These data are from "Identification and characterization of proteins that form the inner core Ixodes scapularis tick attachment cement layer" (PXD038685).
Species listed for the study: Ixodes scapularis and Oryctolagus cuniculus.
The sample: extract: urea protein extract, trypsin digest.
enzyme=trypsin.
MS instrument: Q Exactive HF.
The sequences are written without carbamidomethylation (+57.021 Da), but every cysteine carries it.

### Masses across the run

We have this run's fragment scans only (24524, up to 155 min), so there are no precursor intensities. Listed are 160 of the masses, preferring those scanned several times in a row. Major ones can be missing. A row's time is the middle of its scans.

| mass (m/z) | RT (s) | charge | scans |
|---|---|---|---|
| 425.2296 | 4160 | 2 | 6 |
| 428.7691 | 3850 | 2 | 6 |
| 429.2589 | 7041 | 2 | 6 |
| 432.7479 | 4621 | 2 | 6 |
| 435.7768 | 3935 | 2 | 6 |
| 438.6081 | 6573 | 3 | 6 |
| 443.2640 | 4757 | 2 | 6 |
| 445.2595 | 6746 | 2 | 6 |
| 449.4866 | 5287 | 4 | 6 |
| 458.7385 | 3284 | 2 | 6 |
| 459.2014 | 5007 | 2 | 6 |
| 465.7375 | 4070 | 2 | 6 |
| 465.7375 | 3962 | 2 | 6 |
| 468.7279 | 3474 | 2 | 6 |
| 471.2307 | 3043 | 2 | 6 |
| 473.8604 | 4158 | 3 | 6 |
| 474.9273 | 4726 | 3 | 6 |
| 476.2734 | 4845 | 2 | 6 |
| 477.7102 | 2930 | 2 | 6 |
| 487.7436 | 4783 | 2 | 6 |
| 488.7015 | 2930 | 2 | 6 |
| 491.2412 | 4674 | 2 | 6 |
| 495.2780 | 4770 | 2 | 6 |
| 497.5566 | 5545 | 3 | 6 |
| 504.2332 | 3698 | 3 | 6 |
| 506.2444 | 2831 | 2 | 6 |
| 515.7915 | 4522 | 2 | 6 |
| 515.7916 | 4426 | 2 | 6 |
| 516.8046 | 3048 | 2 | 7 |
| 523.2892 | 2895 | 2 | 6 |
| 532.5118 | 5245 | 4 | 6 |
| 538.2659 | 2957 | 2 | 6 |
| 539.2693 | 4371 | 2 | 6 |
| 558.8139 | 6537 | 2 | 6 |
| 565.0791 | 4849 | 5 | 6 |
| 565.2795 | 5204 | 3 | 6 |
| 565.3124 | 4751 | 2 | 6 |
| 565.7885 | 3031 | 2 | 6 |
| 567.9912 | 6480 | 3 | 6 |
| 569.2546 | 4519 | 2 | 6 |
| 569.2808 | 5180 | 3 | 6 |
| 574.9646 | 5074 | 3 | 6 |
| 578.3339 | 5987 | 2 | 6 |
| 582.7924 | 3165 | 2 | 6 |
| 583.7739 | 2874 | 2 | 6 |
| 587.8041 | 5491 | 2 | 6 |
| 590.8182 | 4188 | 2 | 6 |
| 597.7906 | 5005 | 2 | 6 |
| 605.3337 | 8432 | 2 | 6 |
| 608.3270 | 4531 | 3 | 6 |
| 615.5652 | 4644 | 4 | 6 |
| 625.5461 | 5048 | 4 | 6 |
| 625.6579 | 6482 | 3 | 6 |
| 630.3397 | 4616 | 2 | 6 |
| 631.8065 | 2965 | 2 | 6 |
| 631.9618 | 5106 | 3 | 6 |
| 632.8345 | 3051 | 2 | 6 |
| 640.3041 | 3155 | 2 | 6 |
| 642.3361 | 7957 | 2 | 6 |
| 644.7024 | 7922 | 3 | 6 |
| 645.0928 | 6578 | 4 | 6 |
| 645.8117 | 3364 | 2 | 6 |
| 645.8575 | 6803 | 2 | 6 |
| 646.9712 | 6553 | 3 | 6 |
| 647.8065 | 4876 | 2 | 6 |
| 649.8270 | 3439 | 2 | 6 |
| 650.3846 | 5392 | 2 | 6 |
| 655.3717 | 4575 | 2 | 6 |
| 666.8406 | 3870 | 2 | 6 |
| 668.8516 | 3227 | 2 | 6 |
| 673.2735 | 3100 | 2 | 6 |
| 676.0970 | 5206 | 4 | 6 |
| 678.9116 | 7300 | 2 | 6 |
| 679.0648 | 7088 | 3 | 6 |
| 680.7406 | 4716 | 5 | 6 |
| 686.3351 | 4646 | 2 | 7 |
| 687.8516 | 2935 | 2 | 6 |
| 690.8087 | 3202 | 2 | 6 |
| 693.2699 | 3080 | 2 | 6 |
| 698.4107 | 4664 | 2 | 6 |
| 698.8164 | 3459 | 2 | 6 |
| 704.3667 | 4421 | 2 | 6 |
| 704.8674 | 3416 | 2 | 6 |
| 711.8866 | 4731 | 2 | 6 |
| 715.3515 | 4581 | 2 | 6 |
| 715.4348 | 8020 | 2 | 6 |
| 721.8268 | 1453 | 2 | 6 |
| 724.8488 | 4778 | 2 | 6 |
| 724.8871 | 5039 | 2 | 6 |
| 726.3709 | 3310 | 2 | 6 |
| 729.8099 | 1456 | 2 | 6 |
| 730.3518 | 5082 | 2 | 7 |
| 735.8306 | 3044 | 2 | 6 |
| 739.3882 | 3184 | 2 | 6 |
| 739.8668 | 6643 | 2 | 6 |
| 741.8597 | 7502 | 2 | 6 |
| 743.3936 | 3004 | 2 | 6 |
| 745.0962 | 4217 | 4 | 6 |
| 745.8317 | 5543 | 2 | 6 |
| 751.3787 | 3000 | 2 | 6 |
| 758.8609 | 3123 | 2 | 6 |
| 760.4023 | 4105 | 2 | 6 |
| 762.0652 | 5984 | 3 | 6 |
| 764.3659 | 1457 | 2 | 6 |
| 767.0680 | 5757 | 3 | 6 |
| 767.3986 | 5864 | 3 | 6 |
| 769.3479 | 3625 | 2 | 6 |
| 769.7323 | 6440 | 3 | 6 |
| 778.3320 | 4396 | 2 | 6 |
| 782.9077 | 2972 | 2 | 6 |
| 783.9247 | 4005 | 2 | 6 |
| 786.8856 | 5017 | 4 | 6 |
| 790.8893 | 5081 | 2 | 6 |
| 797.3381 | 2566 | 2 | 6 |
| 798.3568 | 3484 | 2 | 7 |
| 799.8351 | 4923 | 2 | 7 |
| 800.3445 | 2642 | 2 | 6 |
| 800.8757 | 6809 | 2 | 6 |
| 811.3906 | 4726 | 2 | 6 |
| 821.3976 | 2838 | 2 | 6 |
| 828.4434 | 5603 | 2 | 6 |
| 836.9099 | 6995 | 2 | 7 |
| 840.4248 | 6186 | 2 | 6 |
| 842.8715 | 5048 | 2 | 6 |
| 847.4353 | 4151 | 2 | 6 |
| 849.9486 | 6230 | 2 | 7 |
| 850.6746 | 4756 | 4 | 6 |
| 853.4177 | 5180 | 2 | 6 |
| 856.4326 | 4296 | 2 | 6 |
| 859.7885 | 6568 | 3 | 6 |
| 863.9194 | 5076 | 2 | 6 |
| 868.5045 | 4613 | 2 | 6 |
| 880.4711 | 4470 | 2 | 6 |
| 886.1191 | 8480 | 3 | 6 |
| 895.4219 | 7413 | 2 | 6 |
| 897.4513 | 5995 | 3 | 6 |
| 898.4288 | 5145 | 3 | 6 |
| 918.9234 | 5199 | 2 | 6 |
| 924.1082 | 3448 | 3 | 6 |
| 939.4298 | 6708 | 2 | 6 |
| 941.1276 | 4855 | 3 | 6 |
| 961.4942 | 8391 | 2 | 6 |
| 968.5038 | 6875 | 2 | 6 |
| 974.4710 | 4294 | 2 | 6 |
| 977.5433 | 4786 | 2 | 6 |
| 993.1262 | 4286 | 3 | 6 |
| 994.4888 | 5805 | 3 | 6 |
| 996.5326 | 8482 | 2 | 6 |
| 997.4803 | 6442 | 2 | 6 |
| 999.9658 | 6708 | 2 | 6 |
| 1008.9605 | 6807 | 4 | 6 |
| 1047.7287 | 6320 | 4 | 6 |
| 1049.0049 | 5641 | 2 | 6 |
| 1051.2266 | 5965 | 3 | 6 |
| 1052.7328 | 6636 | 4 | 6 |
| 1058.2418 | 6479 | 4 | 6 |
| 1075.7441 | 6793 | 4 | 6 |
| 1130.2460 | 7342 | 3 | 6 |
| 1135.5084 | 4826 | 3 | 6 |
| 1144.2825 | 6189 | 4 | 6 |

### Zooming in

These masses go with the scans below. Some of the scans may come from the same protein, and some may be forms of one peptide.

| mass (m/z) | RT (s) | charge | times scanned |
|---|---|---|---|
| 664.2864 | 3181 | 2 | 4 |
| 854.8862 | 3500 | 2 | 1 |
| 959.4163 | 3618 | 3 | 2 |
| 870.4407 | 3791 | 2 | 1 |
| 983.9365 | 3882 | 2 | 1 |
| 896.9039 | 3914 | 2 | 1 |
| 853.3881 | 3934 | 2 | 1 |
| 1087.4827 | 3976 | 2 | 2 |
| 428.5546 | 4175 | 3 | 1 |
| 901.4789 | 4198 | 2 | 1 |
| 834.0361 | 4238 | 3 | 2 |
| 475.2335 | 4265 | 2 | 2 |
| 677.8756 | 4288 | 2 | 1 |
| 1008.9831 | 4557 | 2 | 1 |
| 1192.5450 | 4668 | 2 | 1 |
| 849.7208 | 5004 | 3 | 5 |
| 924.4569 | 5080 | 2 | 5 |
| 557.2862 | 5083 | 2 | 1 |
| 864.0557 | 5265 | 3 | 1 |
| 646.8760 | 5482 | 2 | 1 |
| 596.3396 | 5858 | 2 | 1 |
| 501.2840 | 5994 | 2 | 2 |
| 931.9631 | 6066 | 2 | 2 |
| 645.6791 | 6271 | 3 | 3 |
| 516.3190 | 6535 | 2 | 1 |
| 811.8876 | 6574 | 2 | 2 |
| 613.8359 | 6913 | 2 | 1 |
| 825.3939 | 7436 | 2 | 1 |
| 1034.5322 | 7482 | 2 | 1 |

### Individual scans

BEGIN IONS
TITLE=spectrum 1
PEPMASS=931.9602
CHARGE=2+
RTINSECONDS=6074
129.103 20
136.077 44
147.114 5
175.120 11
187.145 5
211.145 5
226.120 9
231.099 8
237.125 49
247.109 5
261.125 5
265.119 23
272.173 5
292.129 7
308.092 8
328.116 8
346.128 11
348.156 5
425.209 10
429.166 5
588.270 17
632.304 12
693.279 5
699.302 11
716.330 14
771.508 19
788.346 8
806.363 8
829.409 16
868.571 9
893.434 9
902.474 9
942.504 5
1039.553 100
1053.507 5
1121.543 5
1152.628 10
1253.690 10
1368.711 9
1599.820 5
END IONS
ID: TYTEDTLPIIQYYDK - confident
From: adenylate kinase (A0A4D5RND2)
Annotated peaks: y1 (147.114), y3 (425.209), y4 (588.270), y5 (716.330), y6 (829.409), y7 (942.504), y8 (1039.553), y9 (1152.628), y10 (1253.690), y11 (1368.711), b2 (265.119), y1-H2O (129.103), y5-NH3 (699.302), b2-H2O (247.109), b3-H2O (348.156), b6-H2O (693.279), b7-H2O (806.363), a2 (237.125), internal LP (211.145), internal TE (231.099), internal QY (292.129), internal TED-H2O (328.116), internal TED (346.128), imm. Y (136.077)

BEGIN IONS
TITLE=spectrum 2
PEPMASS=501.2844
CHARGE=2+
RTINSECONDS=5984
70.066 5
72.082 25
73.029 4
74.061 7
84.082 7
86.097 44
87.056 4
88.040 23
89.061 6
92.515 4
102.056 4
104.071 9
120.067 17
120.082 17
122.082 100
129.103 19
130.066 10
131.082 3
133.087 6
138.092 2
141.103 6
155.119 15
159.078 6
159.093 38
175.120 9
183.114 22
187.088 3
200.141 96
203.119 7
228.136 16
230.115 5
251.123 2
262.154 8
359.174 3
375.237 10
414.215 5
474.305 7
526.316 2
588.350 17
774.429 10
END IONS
ID: NLWNVLSR - confident
From: Putative vitellogenin-2 (A0A4D5RIF2)
Annotated peaks: y1 (175.120), y2 (262.154), y3 (375.237), y4 (474.305), y5 (588.350), y6 (774.429), b2 (228.136), b3 (414.215), a1 (87.056), a2 (200.141), imm. V (72.082), imm. L/I (86.097), imm. W (159.093)

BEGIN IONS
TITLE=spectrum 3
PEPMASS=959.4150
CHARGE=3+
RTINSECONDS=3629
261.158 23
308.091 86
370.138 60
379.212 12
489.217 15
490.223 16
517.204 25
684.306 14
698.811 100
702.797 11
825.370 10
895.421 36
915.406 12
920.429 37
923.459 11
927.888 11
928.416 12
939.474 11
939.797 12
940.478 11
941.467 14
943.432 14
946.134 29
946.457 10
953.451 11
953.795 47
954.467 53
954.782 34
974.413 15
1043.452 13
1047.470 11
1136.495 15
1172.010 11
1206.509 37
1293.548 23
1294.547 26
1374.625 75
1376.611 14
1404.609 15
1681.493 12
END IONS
ID: QGSGGFASGNEYSNVQSYSNSAGHNDNK - fairly confident
From: a variant or close relative of Putative conserved secreted protein (A0A4D5RII3)
Annotated peaks: y2 (261.158), y4 (490.223), y6 (684.306), y10 (1043.452), y11 (1206.509), y12 (1293.548), y21^2 (1136.495), y22^2 (1172.010), y13-NH3^2 (702.797), b5-NH3 (370.138), b6-NH3 (517.204), b11-H2O (974.413), y12 M+1 (1294.547)

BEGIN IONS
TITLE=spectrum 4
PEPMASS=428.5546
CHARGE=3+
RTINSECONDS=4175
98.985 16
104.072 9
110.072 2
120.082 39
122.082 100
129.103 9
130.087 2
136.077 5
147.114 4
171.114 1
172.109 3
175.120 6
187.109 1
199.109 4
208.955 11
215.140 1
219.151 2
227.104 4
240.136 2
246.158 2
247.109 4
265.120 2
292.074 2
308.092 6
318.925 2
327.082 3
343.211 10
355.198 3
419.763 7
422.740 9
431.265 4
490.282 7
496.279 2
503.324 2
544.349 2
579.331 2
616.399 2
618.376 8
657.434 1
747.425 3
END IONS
ID: EYFPEKFPAR - confident
From: Uncharacterized protein (IscW_ISCW022510, B7QB78)
Annotated peaks: y1 (175.120), y2 (246.158), y3 (343.211), y3^2 (172.109), y4 (490.282), y5 (618.376), y6 (747.425), y7^2 (422.740), y8^2 (496.279), a2 (265.120), internal PEK (355.198), imm. F (120.082), imm. Y (136.077)

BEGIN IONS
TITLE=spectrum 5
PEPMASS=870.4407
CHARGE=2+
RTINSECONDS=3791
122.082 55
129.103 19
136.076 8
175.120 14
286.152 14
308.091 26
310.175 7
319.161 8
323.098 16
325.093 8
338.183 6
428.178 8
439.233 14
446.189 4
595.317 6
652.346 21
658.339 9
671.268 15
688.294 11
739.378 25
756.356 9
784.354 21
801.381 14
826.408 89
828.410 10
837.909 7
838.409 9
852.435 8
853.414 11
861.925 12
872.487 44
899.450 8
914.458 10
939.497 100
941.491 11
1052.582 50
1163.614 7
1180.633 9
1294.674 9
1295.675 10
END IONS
ID: unassigned

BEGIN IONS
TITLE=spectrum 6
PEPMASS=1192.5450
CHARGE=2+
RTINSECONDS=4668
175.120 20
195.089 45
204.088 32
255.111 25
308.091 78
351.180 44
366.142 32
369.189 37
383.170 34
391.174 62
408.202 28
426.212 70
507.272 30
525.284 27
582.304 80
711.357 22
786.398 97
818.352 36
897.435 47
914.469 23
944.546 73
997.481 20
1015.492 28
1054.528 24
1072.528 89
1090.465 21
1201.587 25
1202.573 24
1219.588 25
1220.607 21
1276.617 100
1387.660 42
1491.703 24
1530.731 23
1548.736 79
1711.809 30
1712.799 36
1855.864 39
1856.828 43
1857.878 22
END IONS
ID: GGAAGSQGSYGSQGFGTQGFGVGHGVG - confident
From: Putative conserved secreted protein (A0A4D5RII3)
Annotated peaks: y4 (369.189), y5 (426.212), y6 (525.284), y7 (582.304), y9 (786.398), y10 (914.469), y11 (1015.492), y12 (1072.528), y13 (1219.588), y14 (1276.617), y16 (1491.703), y17 (1548.736), y18 (1711.809), y20 (1855.864), y4-H2O (351.180), y10-NH3 (897.435), y11-H2O (997.481), y12-H2O (1054.528), y13-H2O (1201.587), y13-NH3 (1202.573), y15-NH3 (1387.660), y17-H2O (1530.731), b6-H2O (383.170), b10-H2O (818.352), b13-H2O (1090.465), internal GH (195.089), y18 M+1 (1712.799)

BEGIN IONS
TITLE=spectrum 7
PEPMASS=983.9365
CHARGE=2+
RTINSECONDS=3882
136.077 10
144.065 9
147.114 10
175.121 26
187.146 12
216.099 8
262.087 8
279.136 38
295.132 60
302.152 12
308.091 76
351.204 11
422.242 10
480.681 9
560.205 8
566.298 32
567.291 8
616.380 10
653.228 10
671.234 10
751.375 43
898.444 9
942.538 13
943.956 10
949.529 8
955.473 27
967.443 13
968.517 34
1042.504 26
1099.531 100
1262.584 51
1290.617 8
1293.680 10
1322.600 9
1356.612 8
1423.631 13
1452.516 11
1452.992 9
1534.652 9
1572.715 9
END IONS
ID: SSSSNNQYGSGFGQGSAGFK - confident
From: Putative conserved secreted protein (A0A4D5RII3)
Annotated peaks: y1 (147.114), y3 (351.204), y4 (422.242), y6 (566.298), y8 (751.375), y9 (898.444), y10 (955.473), y11 (1042.504), y12 (1099.531), y13 (1262.584), b6-NH3 (560.205), internal GSA (216.099), imm. Y (136.077)

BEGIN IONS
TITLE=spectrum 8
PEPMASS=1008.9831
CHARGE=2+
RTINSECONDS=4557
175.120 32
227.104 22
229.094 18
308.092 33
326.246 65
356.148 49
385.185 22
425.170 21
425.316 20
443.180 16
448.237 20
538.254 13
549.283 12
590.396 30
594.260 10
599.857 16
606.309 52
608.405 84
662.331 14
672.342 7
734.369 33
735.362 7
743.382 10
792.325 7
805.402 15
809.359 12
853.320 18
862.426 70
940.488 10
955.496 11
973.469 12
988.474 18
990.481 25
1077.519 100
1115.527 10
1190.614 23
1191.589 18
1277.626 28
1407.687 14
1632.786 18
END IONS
ID: unidentified

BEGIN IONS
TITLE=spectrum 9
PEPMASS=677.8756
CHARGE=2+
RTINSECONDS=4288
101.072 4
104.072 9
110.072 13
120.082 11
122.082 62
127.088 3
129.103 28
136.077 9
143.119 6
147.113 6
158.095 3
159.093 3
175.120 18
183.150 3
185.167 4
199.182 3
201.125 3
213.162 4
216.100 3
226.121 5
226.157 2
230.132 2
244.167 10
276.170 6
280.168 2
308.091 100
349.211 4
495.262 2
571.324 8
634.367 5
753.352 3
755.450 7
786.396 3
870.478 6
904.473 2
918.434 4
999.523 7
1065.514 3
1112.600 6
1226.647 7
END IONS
ID: KNIEDALPIADR - confident
From: Putative vitellogenin-2 (A0A4D5RIF2)
Annotated peaks: y1 (175.120), y5 (571.324), y7 (755.450), y8 (870.478), y9 (999.523), y10 (1112.600), y11 (1226.647), y1-NH3 (158.095), b2-NH3 (226.121)

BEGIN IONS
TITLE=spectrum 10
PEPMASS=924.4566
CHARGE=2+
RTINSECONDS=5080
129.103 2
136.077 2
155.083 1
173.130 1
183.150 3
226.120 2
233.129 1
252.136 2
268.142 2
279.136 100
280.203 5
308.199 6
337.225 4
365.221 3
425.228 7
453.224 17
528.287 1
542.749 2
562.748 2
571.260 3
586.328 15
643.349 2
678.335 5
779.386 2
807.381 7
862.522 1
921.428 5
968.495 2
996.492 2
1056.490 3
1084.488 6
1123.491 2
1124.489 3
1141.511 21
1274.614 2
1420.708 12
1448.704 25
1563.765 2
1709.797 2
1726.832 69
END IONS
ID: no reliable match

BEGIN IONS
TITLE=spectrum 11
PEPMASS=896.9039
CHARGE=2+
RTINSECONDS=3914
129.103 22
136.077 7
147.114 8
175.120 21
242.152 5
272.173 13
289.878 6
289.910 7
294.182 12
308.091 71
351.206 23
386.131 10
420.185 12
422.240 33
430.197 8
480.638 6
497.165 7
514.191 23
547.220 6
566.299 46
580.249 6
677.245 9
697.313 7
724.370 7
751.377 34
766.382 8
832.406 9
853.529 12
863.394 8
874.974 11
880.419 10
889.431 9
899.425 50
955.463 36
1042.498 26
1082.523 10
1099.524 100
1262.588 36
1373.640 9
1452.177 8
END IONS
Against scan 7, the neutral mass is about 174.07 Da lighter. The peaks in common include scan 7's y3, y4, y6, y8, y10, y11, y12 and y13.
ID: SSNNQYGSGFGQGSAGFK - confident
From: Putative conserved secreted protein (A0A4D5RII3)
Annotated peaks: y1 (147.114), y2 (294.182), y3 (351.206), y4 (422.240), y6 (566.299), y8 (751.377), y10 (955.463), y11 (1042.498), y12 (1099.524), y13 (1262.588), y1-H2O (129.103), y9-H2O (880.419), y14-NH3 (1373.640), b4-NH3 (386.131), b5-NH3 (514.191), b6-NH3 (677.245), imm. Y (136.077)

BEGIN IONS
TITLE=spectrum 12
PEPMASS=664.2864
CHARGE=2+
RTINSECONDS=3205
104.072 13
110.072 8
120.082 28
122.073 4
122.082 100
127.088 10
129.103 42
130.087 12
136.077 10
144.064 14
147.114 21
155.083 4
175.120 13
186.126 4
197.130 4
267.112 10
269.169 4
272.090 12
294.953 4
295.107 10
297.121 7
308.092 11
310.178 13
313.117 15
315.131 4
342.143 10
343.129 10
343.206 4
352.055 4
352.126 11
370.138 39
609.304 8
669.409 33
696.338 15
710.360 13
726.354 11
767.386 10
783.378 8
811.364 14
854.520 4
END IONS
ID: [Gln->pyro-Glu]-QGSGGFDSGNQYK - confident
From: Putative conserved secreted protein (A0A4D5RII3)
Annotated peaks: y1 (147.114), y2 (310.178), y5 (609.304), y6 (696.338), y7 (811.364), b4 (313.117), b5 (370.138), y1-H2O (129.103), y1-NH3 (130.087), b4-H2O (295.107), b5-H2O (352.126), a5 (342.143), imm. F (120.082), imm. Y (136.077)

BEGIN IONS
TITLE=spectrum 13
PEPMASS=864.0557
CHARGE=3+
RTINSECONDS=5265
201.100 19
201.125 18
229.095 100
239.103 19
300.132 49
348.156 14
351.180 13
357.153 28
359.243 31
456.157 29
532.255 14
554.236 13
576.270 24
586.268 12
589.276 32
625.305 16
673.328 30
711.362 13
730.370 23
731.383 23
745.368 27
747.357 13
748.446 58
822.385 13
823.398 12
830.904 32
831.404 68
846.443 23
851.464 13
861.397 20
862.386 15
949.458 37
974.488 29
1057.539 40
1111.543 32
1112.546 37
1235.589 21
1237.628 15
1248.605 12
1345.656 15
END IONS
ID: [Carbamyl]-GGAAGSQGSYGSQGFGTQGFGVGHGVGY - tentative
From: Putative conserved secreted protein (A0A4D5RII3), if the peptide is right
Annotated peaks: y2 (239.103), y5 (532.255), y6 (589.276), y8 (745.368), y10 (949.458), y13 (1235.589), b3 (229.095), b4 (300.132), b5 (357.153), b7-H2O (554.236), a3 (201.100), internal GVGH (351.180)

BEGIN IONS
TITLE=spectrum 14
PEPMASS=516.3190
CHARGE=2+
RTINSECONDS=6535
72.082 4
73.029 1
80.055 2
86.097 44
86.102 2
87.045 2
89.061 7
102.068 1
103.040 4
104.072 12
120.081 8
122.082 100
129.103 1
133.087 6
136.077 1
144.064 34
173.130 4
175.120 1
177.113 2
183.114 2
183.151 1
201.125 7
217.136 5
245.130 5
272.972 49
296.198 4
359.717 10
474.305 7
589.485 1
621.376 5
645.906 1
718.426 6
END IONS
ID: LSLPFLVSR - fairly confident
From: Protein ABHD14A (IscW_ISCW011874, B7QCU3)
Annotated peaks: y1 (175.120), y4 (474.305), y5 (621.376), y6 (718.426), y6^2 (359.717), b2 (201.125), b2-H2O (183.114), b3-H2O (296.198), a2 (173.130), imm. V (72.082), imm. L/I (86.097), imm. F (120.081)

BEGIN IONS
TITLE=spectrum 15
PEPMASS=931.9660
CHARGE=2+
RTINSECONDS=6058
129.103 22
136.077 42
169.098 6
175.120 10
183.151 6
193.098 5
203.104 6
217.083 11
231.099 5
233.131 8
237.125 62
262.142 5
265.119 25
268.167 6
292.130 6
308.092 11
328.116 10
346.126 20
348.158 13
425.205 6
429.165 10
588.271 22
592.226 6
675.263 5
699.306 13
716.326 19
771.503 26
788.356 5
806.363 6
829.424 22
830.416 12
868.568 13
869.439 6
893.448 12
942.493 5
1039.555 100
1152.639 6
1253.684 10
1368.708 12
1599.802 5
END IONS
Same precursor as scan 1 and at about the same time. Shared peaks include scan 1's y4, y5, y6, y7, y8, y9, y10 and y11.
ID: TYTEDTLPIIQYYDK - confident
From: adenylate kinase (A0A4D5RND2)
Annotated peaks: y2 (262.142), y3 (425.205), y4 (588.271), y5 (716.326), y6 (829.424), y7 (942.493), y8 (1039.555), y9 (1152.639), y10 (1253.684), y11 (1368.708), b2 (265.119), y1-H2O (129.103), y5-NH3 (699.306), b3-H2O (348.158), b5-H2O (592.226), b7-H2O (806.363), a2 (237.125), internal TE-CO (203.104), internal DT (217.083), internal TE (231.099), internal QY (292.130), internal TED-H2O (328.116), internal TED (346.126), imm. Y (136.077)

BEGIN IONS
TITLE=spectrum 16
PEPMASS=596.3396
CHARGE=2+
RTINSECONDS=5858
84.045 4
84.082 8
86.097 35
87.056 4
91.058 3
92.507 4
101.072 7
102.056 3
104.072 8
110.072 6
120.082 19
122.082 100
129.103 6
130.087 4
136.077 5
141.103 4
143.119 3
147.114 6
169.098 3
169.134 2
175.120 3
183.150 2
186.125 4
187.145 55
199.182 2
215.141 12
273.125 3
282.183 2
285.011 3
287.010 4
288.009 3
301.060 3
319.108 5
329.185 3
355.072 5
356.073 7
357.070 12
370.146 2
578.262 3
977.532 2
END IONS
ID: no peptide assigned

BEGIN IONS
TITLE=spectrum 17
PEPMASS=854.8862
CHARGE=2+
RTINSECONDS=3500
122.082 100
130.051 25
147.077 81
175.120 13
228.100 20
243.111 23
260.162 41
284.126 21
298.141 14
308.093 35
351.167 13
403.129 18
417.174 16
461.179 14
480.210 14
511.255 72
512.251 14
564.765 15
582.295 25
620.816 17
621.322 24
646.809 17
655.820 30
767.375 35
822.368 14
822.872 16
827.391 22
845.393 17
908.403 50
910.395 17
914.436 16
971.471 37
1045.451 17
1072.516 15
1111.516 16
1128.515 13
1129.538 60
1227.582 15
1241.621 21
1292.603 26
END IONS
ID: SSNQYGTGFGQGSAGYK - fairly confident
From: a variant or close relative of Putative conserved secreted protein (A0A4D5RII3)
Annotated peaks: y6 (582.295), y8 (767.375), y9 (914.436), y10 (971.471), y11 (1072.516), y12 (1129.538), y13 (1292.603), y13^2 (646.809), b4 (417.174), y12-H2O (1111.516), a2 (147.077), internal GQG (243.111)

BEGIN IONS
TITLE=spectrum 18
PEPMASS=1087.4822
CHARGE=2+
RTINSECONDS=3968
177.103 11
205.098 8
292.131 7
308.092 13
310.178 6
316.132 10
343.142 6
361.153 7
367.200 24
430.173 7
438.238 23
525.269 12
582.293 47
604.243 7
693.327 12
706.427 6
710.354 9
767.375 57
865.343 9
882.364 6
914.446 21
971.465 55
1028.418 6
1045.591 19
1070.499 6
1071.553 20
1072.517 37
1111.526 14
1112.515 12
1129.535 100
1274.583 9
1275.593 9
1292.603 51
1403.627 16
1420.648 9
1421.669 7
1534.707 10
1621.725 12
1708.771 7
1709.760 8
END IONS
Compared with scan 17, this peptide measures about 465.19 Da heavier. Recurring here: scan 17's y6, y8, y9, y10, y11, y12 and y13. Shifted by that mass: scan 17's b4 to 882.364 (b9 here).
ID: GFSSSSSNQYGTGFGQGSAGYK - confident
From: a variant or close relative of Putative conserved secreted protein (A0A4D5RII3)
Annotated peaks: y2 (310.178), y3 (367.200), y4 (438.238), y5 (525.269), y6 (582.293), y7 (710.354), y8 (767.375), y9 (914.446), y10 (971.465), y11 (1072.517), y12 (1129.535), y13 (1292.603), y14 (1420.648), y15 (1534.707), y16 (1621.725), y17 (1708.771), b2 (205.098), b3 (292.131), b9 (882.364), y7-NH3 (693.327), y12-H2O (1111.526), y12-NH3 (1112.515), y13-H2O (1274.583), y14-NH3 (1403.627), b4-H2O (361.153), b9-NH3 (865.343), a2 (177.103), y13-H2O M+1 (1275.593), y17 M+1 (1709.760)

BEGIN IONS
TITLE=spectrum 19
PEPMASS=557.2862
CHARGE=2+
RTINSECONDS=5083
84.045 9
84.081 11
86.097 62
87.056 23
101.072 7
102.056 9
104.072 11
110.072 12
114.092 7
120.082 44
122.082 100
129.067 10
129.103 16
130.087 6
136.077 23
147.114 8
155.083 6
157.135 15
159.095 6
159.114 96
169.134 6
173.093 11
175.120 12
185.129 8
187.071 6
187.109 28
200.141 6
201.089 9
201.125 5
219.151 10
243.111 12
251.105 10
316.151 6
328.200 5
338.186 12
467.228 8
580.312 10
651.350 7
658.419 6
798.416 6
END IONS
ID: SVEFALEYR - confident
From: Putative vitellogenin-2 (A0A4D5RIF2)
Annotated peaks: y1 (175.120), y2 (338.186), y3 (467.228), y4 (580.312), y5 (651.350), y6 (798.416), b2 (187.109), b3 (316.151), a2 (159.114), internal AL-CO (157.135), internal AL (185.129), imm. E-H2O (84.045), imm. L/I (86.097), imm. E (102.056), imm. F (120.082), imm. Y (136.077)

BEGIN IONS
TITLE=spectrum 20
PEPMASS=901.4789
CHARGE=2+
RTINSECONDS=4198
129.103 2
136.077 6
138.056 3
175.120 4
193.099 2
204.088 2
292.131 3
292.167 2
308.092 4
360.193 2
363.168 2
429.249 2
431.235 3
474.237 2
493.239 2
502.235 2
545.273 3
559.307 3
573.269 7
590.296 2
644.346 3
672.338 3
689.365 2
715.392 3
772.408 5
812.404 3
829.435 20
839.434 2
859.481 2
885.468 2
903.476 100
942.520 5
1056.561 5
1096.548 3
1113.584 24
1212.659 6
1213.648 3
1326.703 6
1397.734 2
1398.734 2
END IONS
ID: LGYAANVGNLGGGVQQQR - confident
From: THO complex subunit, putative (IscW_ISCW001860, B7PAG0)
Annotated peaks: y1 (175.120), y3 (431.235), y6 (715.392), y7 (772.408), y8 (829.435), y9 (942.520), y10 (1056.561), y11 (1113.584), y12 (1212.659), y13 (1326.703), y14 (1397.734), b6 (590.296), b7 (689.365), y8-NH3 (812.404), y11-NH3 (1096.548), b6-NH3 (573.269), b7-NH3 (672.338), internal GYA (292.131), internal GYAA (363.168), imm. Y (136.077), y14 M+1 (1398.734)

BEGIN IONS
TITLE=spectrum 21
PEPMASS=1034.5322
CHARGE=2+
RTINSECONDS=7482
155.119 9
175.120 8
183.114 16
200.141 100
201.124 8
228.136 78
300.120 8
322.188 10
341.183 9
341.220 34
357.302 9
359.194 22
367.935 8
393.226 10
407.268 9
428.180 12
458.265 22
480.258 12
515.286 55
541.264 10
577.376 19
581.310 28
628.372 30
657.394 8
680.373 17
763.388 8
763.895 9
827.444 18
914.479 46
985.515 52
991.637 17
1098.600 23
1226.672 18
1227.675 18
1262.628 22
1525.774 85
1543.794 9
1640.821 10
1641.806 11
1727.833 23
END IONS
ID: NIISDPSDQLASFVTSAFR - confident
From: Putative vitellogenin-2 (A0A4D5RIF2)
Annotated peaks: y1 (175.120), y2 (322.188), y3 (393.226), y4 (480.258), y5 (581.310), y6 (680.373), y7 (827.444), y8 (914.479), y9 (985.515), y10 (1098.600), y11 (1226.672), y14 (1525.774), y14^2 (763.388), y16 (1727.833), b2 (228.136), b3 (341.220), a2 (200.141), internal IS-H2O (183.114), internal IS (201.124), internal SDP (300.120), internal VTSA (359.194), internal PSDQ (428.180), internal PSDQL (541.264), y14^2 M+1 (763.895), y11 M+1 (1227.675)

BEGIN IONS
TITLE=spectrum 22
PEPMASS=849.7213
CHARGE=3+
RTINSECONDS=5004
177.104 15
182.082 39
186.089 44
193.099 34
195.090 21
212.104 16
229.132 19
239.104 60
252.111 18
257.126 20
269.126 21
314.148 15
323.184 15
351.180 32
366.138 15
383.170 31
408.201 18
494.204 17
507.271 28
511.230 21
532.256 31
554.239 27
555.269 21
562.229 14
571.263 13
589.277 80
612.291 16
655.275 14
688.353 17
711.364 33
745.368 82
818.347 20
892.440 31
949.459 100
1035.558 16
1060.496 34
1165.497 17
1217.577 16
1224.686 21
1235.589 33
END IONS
Compared with scan 6, this peptide measures about 163.07 Da heavier. Moved by the same mass: that scan's y4 to 532.256 (y5 here), y5 to 589.277 (y6 here), y6 to 688.353 (y7 here), y7 to 745.368 (y8 here), y9 to 949.459 (y10 here).
ID: GGAAGSQGSYGSQGFGTQGFGVGHGVGY - fairly confident
From: Putative conserved secreted protein (A0A4D5RII3)
Annotated peaks: y1 (182.082), y2 (239.104), y5 (532.256), y6 (589.277), y7 (688.353), y8 (745.368), y9 (892.440), y10 (949.459), y13 (1235.589), b3 (186.089), b4 (257.126), b5 (314.148), b14 (1165.497), y11-NH3 (1060.496), y13-H2O (1217.577), b6-H2O (383.170), b7-H2O (511.230), b10-H2O (818.347), a4 (229.132), internal GH (195.090), internal GHG (252.111), internal GVGH (351.180)

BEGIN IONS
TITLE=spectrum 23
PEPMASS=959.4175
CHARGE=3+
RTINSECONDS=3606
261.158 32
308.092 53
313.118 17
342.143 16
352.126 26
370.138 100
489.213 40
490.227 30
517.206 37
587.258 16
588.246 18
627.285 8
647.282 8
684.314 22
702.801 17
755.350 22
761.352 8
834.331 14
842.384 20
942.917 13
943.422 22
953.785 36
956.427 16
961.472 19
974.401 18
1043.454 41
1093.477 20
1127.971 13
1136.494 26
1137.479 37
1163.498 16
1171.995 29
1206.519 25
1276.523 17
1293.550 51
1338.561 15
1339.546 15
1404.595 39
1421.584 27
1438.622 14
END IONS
Same precursor as scan 3 and at about the same time. The peaks in common include scan 3's y2, y4, y6, y10, y11, y12, y21^2 and y22^2.
ID: QGSGGFASGNEYSNVQSYSNSAGHNDNK - confident
From: a variant or close relative of Putative conserved secreted protein (A0A4D5RII3)
Annotated peaks: y2 (261.158), y4 (490.227), y5 (627.285), y6 (684.314), y7 (755.350), y8 (842.384), y9 (956.427), y10 (1043.454), y11 (1206.519), y12 (1293.550), y12^2 (647.282), y13 (1421.584), y17^2 (942.917), y21^2 (1136.494), y22^2 (1171.995), y12-NH3 (1276.523), y13-NH3 (1404.595), y13-NH3^2 (702.801), y21-NH3^2 (1127.971), y22-NH3^2 (1163.498), b4-NH3 (313.118), b5-NH3 (370.138), b6-NH3 (517.206), b7-H2O (587.258), b7-NH3 (588.246), b11-H2O (974.401), b12-H2O (1137.479), b14-H2O (1338.561), b14-NH3 (1339.546), b15-NH3 (1438.622), y17^2 M+1 (943.422)

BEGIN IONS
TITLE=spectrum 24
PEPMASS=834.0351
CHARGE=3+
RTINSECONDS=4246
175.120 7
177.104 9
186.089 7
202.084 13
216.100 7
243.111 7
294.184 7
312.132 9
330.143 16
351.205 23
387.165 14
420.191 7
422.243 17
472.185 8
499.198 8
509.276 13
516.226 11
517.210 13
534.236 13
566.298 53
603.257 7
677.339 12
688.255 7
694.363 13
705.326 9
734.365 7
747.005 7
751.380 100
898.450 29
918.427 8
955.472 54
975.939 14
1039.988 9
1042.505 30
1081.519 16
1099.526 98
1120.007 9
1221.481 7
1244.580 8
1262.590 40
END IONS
Compared with scan 7, the neutral mass is about 533.23 Da heavier. Recurring here: scan 7's y4, y6, y8, y9, y10, y11, y12 and y13.
ID: NSQGFSSSSNNQYGSGFGQGSAGFK - confident
From: Putative conserved secreted protein (A0A4D5RII3)
Annotated peaks: y2 (294.184), y3 (351.205), y4 (422.243), y5 (509.276), y6 (566.298), y7 (694.363), y8 (751.380), y9 (898.450), y10 (955.472), y11 (1042.505), y12 (1099.526), y13 (1262.590), b2 (202.084), b3 (330.143), b4 (387.165), b5 (534.236), y12-H2O (1081.519), y13-H2O (1244.580), b3-H2O (312.132), b5-H2O (516.226), b5-NH3 (517.210), b6-H2O (603.257), b12-NH3 (1221.481), internal QG (186.089), internal SQ (216.100), internal NQ (243.111), internal SQGF (420.191)

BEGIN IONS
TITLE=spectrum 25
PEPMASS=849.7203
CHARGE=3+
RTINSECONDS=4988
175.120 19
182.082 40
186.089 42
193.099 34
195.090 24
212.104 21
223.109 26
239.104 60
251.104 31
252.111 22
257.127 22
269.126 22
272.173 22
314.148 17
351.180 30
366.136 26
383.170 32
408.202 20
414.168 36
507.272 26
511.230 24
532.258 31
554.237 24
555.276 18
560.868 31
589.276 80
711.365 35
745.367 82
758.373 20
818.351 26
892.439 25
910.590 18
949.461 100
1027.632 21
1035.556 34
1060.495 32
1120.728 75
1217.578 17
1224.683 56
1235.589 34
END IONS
Same precursor as scan 22 and at about the same time. Shared peaks include that scan's y1, y2, y5, y6, y8, y9, y10 and y13.
ID: GGAAGSQGSYGSQGFGTQGFGVGHGVGY - fairly confident
From: Putative conserved secreted protein (A0A4D5RII3)
Annotated peaks: y1 (182.082), y2 (239.104), y5 (532.258), y6 (589.276), y8 (745.367), y9 (892.439), y10 (949.461), y13 (1235.589), b3 (186.089), b4 (257.127), b5 (314.148), y11-NH3 (1060.495), y13-H2O (1217.578), b6-H2O (383.170), b7-H2O (511.230), b10-H2O (818.351), internal GH (195.090), internal SY-CO (223.109), internal SY (251.104), internal GHG (252.111), internal GVGH (351.180)

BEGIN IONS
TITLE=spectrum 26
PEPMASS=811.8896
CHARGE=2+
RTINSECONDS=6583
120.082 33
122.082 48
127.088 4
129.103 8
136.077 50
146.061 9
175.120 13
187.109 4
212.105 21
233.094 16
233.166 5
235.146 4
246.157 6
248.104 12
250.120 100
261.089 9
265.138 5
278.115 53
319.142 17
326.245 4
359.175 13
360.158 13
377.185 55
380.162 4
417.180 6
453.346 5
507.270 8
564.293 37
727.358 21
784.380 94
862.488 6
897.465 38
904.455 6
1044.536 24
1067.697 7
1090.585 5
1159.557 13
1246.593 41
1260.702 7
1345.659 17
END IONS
ID: NYVSDFLGYGFNAR - confident
From: Putative vitellogenin-2 (A0A4D5RIF2)
Annotated peaks: y1 (175.120), y2 (246.157), y4 (507.270), y5 (564.293), y6 (727.358), y7 (784.380), y8 (897.465), y9 (1044.536), y10 (1159.557), y11 (1246.593), y12 (1345.659), b2 (278.115), b3 (377.185), b2-NH3 (261.089), b3-H2O (359.175), b3-NH3 (360.158), a2 (250.120), internal VS (187.109), internal GFN (319.142), imm. F (120.082), imm. Y (136.077)

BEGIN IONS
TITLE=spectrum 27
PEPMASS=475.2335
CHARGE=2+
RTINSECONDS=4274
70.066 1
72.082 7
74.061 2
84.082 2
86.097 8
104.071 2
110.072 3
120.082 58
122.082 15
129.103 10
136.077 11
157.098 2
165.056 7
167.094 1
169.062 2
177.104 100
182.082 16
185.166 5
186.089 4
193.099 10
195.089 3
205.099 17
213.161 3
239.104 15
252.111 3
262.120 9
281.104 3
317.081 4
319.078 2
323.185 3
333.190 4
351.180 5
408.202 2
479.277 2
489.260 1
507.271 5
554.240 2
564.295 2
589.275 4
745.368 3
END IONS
Against scan 25, this peptide measures about 1597.69 Da lighter. Recurring here: scan 25's y1, y2, y6 and y8.
ID: GFGVGHGVGY - confident
From: Putative conserved secreted protein (A0A4D5RII3)
Annotated peaks: y1 (182.082), y2 (239.104), y6 (589.275), y8 (745.368), b2 (205.099), b3 (262.120), a2 (177.104), internal GV-CO (129.103), internal GV (157.098), internal GH-CO (167.094), internal GH (195.089), internal GHG (252.111), internal GVGH (351.180), imm. V (72.082), imm. H (110.072), imm. F (120.082), imm. Y (136.077)

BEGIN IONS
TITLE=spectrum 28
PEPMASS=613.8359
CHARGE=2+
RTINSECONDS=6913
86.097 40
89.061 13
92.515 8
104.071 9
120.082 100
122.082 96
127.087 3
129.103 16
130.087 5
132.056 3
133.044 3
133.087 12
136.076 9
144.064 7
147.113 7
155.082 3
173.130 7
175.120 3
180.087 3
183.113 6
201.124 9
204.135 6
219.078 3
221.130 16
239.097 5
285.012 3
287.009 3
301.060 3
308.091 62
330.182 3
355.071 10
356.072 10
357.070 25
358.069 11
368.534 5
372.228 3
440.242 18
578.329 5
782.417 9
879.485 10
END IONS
ID: ISFPGFFNIGK - confident
From: Secreted protein, putative (IscW_ISCW017562, B7P7J7)
Annotated peaks: y1 (147.113), y2 (204.135), y5 (578.329), y7 (782.417), y8 (879.485), y8^2 (440.242), b2 (201.124), y1-H2O (129.103), y1-NH3 (130.087), b2-H2O (183.113), b3-H2O (330.182), a2 (173.130), imm. L/I (86.097), imm. F (120.082)

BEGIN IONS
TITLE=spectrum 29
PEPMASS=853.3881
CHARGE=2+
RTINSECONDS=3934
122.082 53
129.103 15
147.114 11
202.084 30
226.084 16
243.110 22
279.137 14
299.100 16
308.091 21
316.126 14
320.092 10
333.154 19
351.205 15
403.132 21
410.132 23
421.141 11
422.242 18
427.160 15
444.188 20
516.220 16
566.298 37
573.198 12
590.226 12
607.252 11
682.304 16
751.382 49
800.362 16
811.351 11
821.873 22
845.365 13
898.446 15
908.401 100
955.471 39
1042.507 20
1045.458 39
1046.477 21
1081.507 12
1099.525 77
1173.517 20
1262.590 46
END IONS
Compared with scan 11, the neutral mass is about 87.03 Da lighter. Shared peaks include scan 11's y3, y4, y6, y8, y10, y11, y12 and y13.
ID: SNNQYGSGFGQGSAGFK - confident
From: Putative conserved secreted protein (A0A4D5RII3)
Annotated peaks: y1 (147.114), y3 (351.205), y4 (422.242), y6 (566.298), y8 (751.382), y9 (898.446), y10 (955.471), y11 (1042.507), y12 (1099.525), y13 (1262.590), b2 (202.084), b3 (316.126), b4 (444.188), b5 (607.252), y1-H2O (129.103), y12-H2O (1081.507), b3-NH3 (299.100), b4-NH3 (427.160), b5-NH3 (590.226), internal NQ (243.110)

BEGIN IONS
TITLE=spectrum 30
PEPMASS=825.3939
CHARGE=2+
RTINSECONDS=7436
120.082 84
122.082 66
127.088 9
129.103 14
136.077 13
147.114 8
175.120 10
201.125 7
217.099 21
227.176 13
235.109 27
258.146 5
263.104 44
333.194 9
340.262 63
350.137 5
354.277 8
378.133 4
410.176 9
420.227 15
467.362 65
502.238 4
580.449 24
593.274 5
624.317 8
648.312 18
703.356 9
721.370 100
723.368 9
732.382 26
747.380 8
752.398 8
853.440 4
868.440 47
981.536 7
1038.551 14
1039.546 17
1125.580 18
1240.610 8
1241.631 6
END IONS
ID: FDFDSGLFPGFSWK - confident
From: Putative extracellular matrix glycoprotein laminin subunit alpha and gamma (A0A4D5RHD5)
Annotated peaks: y1 (147.114), y2 (333.194), y3 (420.227), y5 (624.317), y6 (721.370), y7 (868.440), y9 (1038.551), y10 (1125.580), y11 (1240.610), b2 (263.104), b3 (410.176), y1-H2O (129.103), y6-H2O (703.356), a2 (235.109), internal SGL (258.146), internal FDS (350.137), internal DFD (378.133), imm. F (120.082), y9 M+1 (1039.546)

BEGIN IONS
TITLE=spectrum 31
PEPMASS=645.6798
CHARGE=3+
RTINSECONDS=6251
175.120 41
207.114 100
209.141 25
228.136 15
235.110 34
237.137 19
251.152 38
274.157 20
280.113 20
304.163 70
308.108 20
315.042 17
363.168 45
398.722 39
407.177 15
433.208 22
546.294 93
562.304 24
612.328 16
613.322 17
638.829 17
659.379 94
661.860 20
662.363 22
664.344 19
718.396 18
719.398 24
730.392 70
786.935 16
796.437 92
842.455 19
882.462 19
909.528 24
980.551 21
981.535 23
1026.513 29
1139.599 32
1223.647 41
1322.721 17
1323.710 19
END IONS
ID: SFQIHVDQALHLLEER - confident
From: Putative vitellogenin-2 (A0A4D5RIF2)
Annotated peaks: y1 (175.120), y2 (304.163), y3 (433.208), y4 (546.294), y5 (659.379), y6 (796.437), y6^2 (398.722), y7 (909.528), y8 (980.551), y10 (1223.647), y10^2 (612.328), y11 (1322.721), y11^2 (661.860), y12^2 (730.392), y13^2 (786.935), b2 (235.110), b3 (363.168), b5 (613.322), b9 (1026.513), b10 (1139.599), b11^2 (638.829), y14-NH3^2 (842.455), a2 (207.114), internal HV-CO (209.141), internal HV (237.137), internal IH (251.152), y11^2 M+1 (662.363)

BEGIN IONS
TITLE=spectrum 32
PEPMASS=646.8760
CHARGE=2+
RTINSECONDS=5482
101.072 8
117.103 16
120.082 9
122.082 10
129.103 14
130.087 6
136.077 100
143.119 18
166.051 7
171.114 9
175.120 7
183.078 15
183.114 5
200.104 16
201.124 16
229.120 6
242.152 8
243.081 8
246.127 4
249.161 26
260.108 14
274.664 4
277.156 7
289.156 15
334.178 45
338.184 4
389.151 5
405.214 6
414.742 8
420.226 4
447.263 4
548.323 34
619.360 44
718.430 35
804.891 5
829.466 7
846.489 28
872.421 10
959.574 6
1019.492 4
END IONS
ID: AGIVFGSLPIYR - fairly confident
From: WD repeat domain 64 (LOC100345702, G1STN0, Oryctolagus cuniculus)
Annotated peaks: y1 (175.120), y2 (338.184), y4 (548.323), b3 (242.152), a2 (101.072), internal FGSL (405.214), imm. F (120.082), imm. Y (136.077)

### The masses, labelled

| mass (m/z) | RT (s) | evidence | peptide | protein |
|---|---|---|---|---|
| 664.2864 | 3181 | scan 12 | [Gln->pyro-Glu]-QGSGGFDSGNQYK | Putative conserved secreted protein (A0A4D5RII3) |
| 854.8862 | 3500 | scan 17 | SSNQYGTGFGQGSAGYK | a variant or close relative of Putative conserved secreted protein (A0A4D5RII3) |
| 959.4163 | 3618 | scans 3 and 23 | QGSGGFASGNEYSNVQSYSNSAGHNDNK | a variant or close relative of Putative conserved secreted protein (A0A4D5RII3) |
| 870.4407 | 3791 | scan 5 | unassigned | - |
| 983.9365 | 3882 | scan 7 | SSSSNNQYGSGFGQGSAGFK | Putative conserved secreted protein (A0A4D5RII3) |
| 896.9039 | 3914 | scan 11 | SSNNQYGSGFGQGSAGFK | Putative conserved secreted protein (A0A4D5RII3) |
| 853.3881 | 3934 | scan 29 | SNNQYGSGFGQGSAGFK | Putative conserved secreted protein (A0A4D5RII3) |
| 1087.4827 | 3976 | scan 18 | GFSSSSSNQYGTGFGQGSAGYK | a variant or close relative of Putative conserved secreted protein (A0A4D5RII3) |
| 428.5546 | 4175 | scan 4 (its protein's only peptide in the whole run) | EYFPEKFPAR | Uncharacterized protein (B7QB78) (rests on one peptide) |
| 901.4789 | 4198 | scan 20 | LGYAANVGNLGGGVQQQR | THO complex subunit, putative (B7PAG0) |
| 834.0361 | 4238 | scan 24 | NSQGFSSSSNNQYGSGFGQGSAGFK | Putative conserved secreted protein (A0A4D5RII3) |
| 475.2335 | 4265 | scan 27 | GFGVGHGVGY | Putative conserved secreted protein (A0A4D5RII3) |
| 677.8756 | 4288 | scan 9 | KNIEDALPIADR | Putative vitellogenin-2 (A0A4D5RIF2) |
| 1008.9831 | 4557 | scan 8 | unassigned | - |
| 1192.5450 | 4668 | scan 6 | GGAAGSQGSYGSQGFGTQGFGVGHGVG | Putative conserved secreted protein (A0A4D5RII3) |
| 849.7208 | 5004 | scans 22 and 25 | GGAAGSQGSYGSQGFGTQGFGVGHGVGY | Putative conserved secreted protein (A0A4D5RII3) |
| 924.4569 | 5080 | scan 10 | unassigned | - |
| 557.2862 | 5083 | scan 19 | SVEFALEYR | Putative vitellogenin-2 (A0A4D5RIF2) |
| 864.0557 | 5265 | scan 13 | [Carbamyl]-GGAAGSQGSYGSQGFGTQGFGVGHGVGY (only a guess) | Putative conserved secreted protein (A0A4D5RII3), if the peptide is right |
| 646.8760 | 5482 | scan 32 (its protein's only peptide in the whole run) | AGIVFGSLPIYR | WD repeat domain 64 (G1STN0) (rests on one peptide) |
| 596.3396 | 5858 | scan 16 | unassigned | - |
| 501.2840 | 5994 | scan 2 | NLWNVLSR | Putative vitellogenin-2 (A0A4D5RIF2) |
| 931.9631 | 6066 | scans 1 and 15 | TYTEDTLPIIQYYDK | adenylate kinase (A0A4D5RND2) |
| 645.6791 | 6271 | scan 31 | SFQIHVDQALHLLEER | Putative vitellogenin-2 (A0A4D5RIF2) |
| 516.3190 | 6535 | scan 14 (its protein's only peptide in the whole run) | LSLPFLVSR | Protein ABHD14A (B7QCU3) (rests on one peptide) |
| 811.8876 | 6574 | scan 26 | NYVSDFLGYGFNAR | Putative vitellogenin-2 (A0A4D5RIF2) |
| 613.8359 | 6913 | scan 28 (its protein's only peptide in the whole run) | ISFPGFFNIGK | Secreted protein, putative (B7P7J7) (rests on one peptide) |
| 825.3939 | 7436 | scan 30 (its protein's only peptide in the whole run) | FDFDSGLFPGFSWK | Putative extracellular matrix glycoprotein laminin subunit alpha and gamma (A0A4D5RHD5) (rests on one peptide) |
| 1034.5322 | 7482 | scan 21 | NIISDPSDQLASFVTSAFR | Putative vitellogenin-2 (A0A4D5RIF2) |

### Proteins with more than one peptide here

- Scans 2, 9, 19, 21, 26 and 31: 6 peptides of Putative vitellogenin-2 (A0A4D5RIF2). These scans cover residues 251-266, 603-621, 736-743, 756-767, 980-993 and 1046-1054 of its 1537 residues.
- Scans 3, 6, 7, 11, 12, 17, 18, 22, 23, 24, 25, 27 and 29: 11 peptides of Putative conserved secreted protein (A0A4D5RII3) or of its close relatives. Scan 13 may belong here too.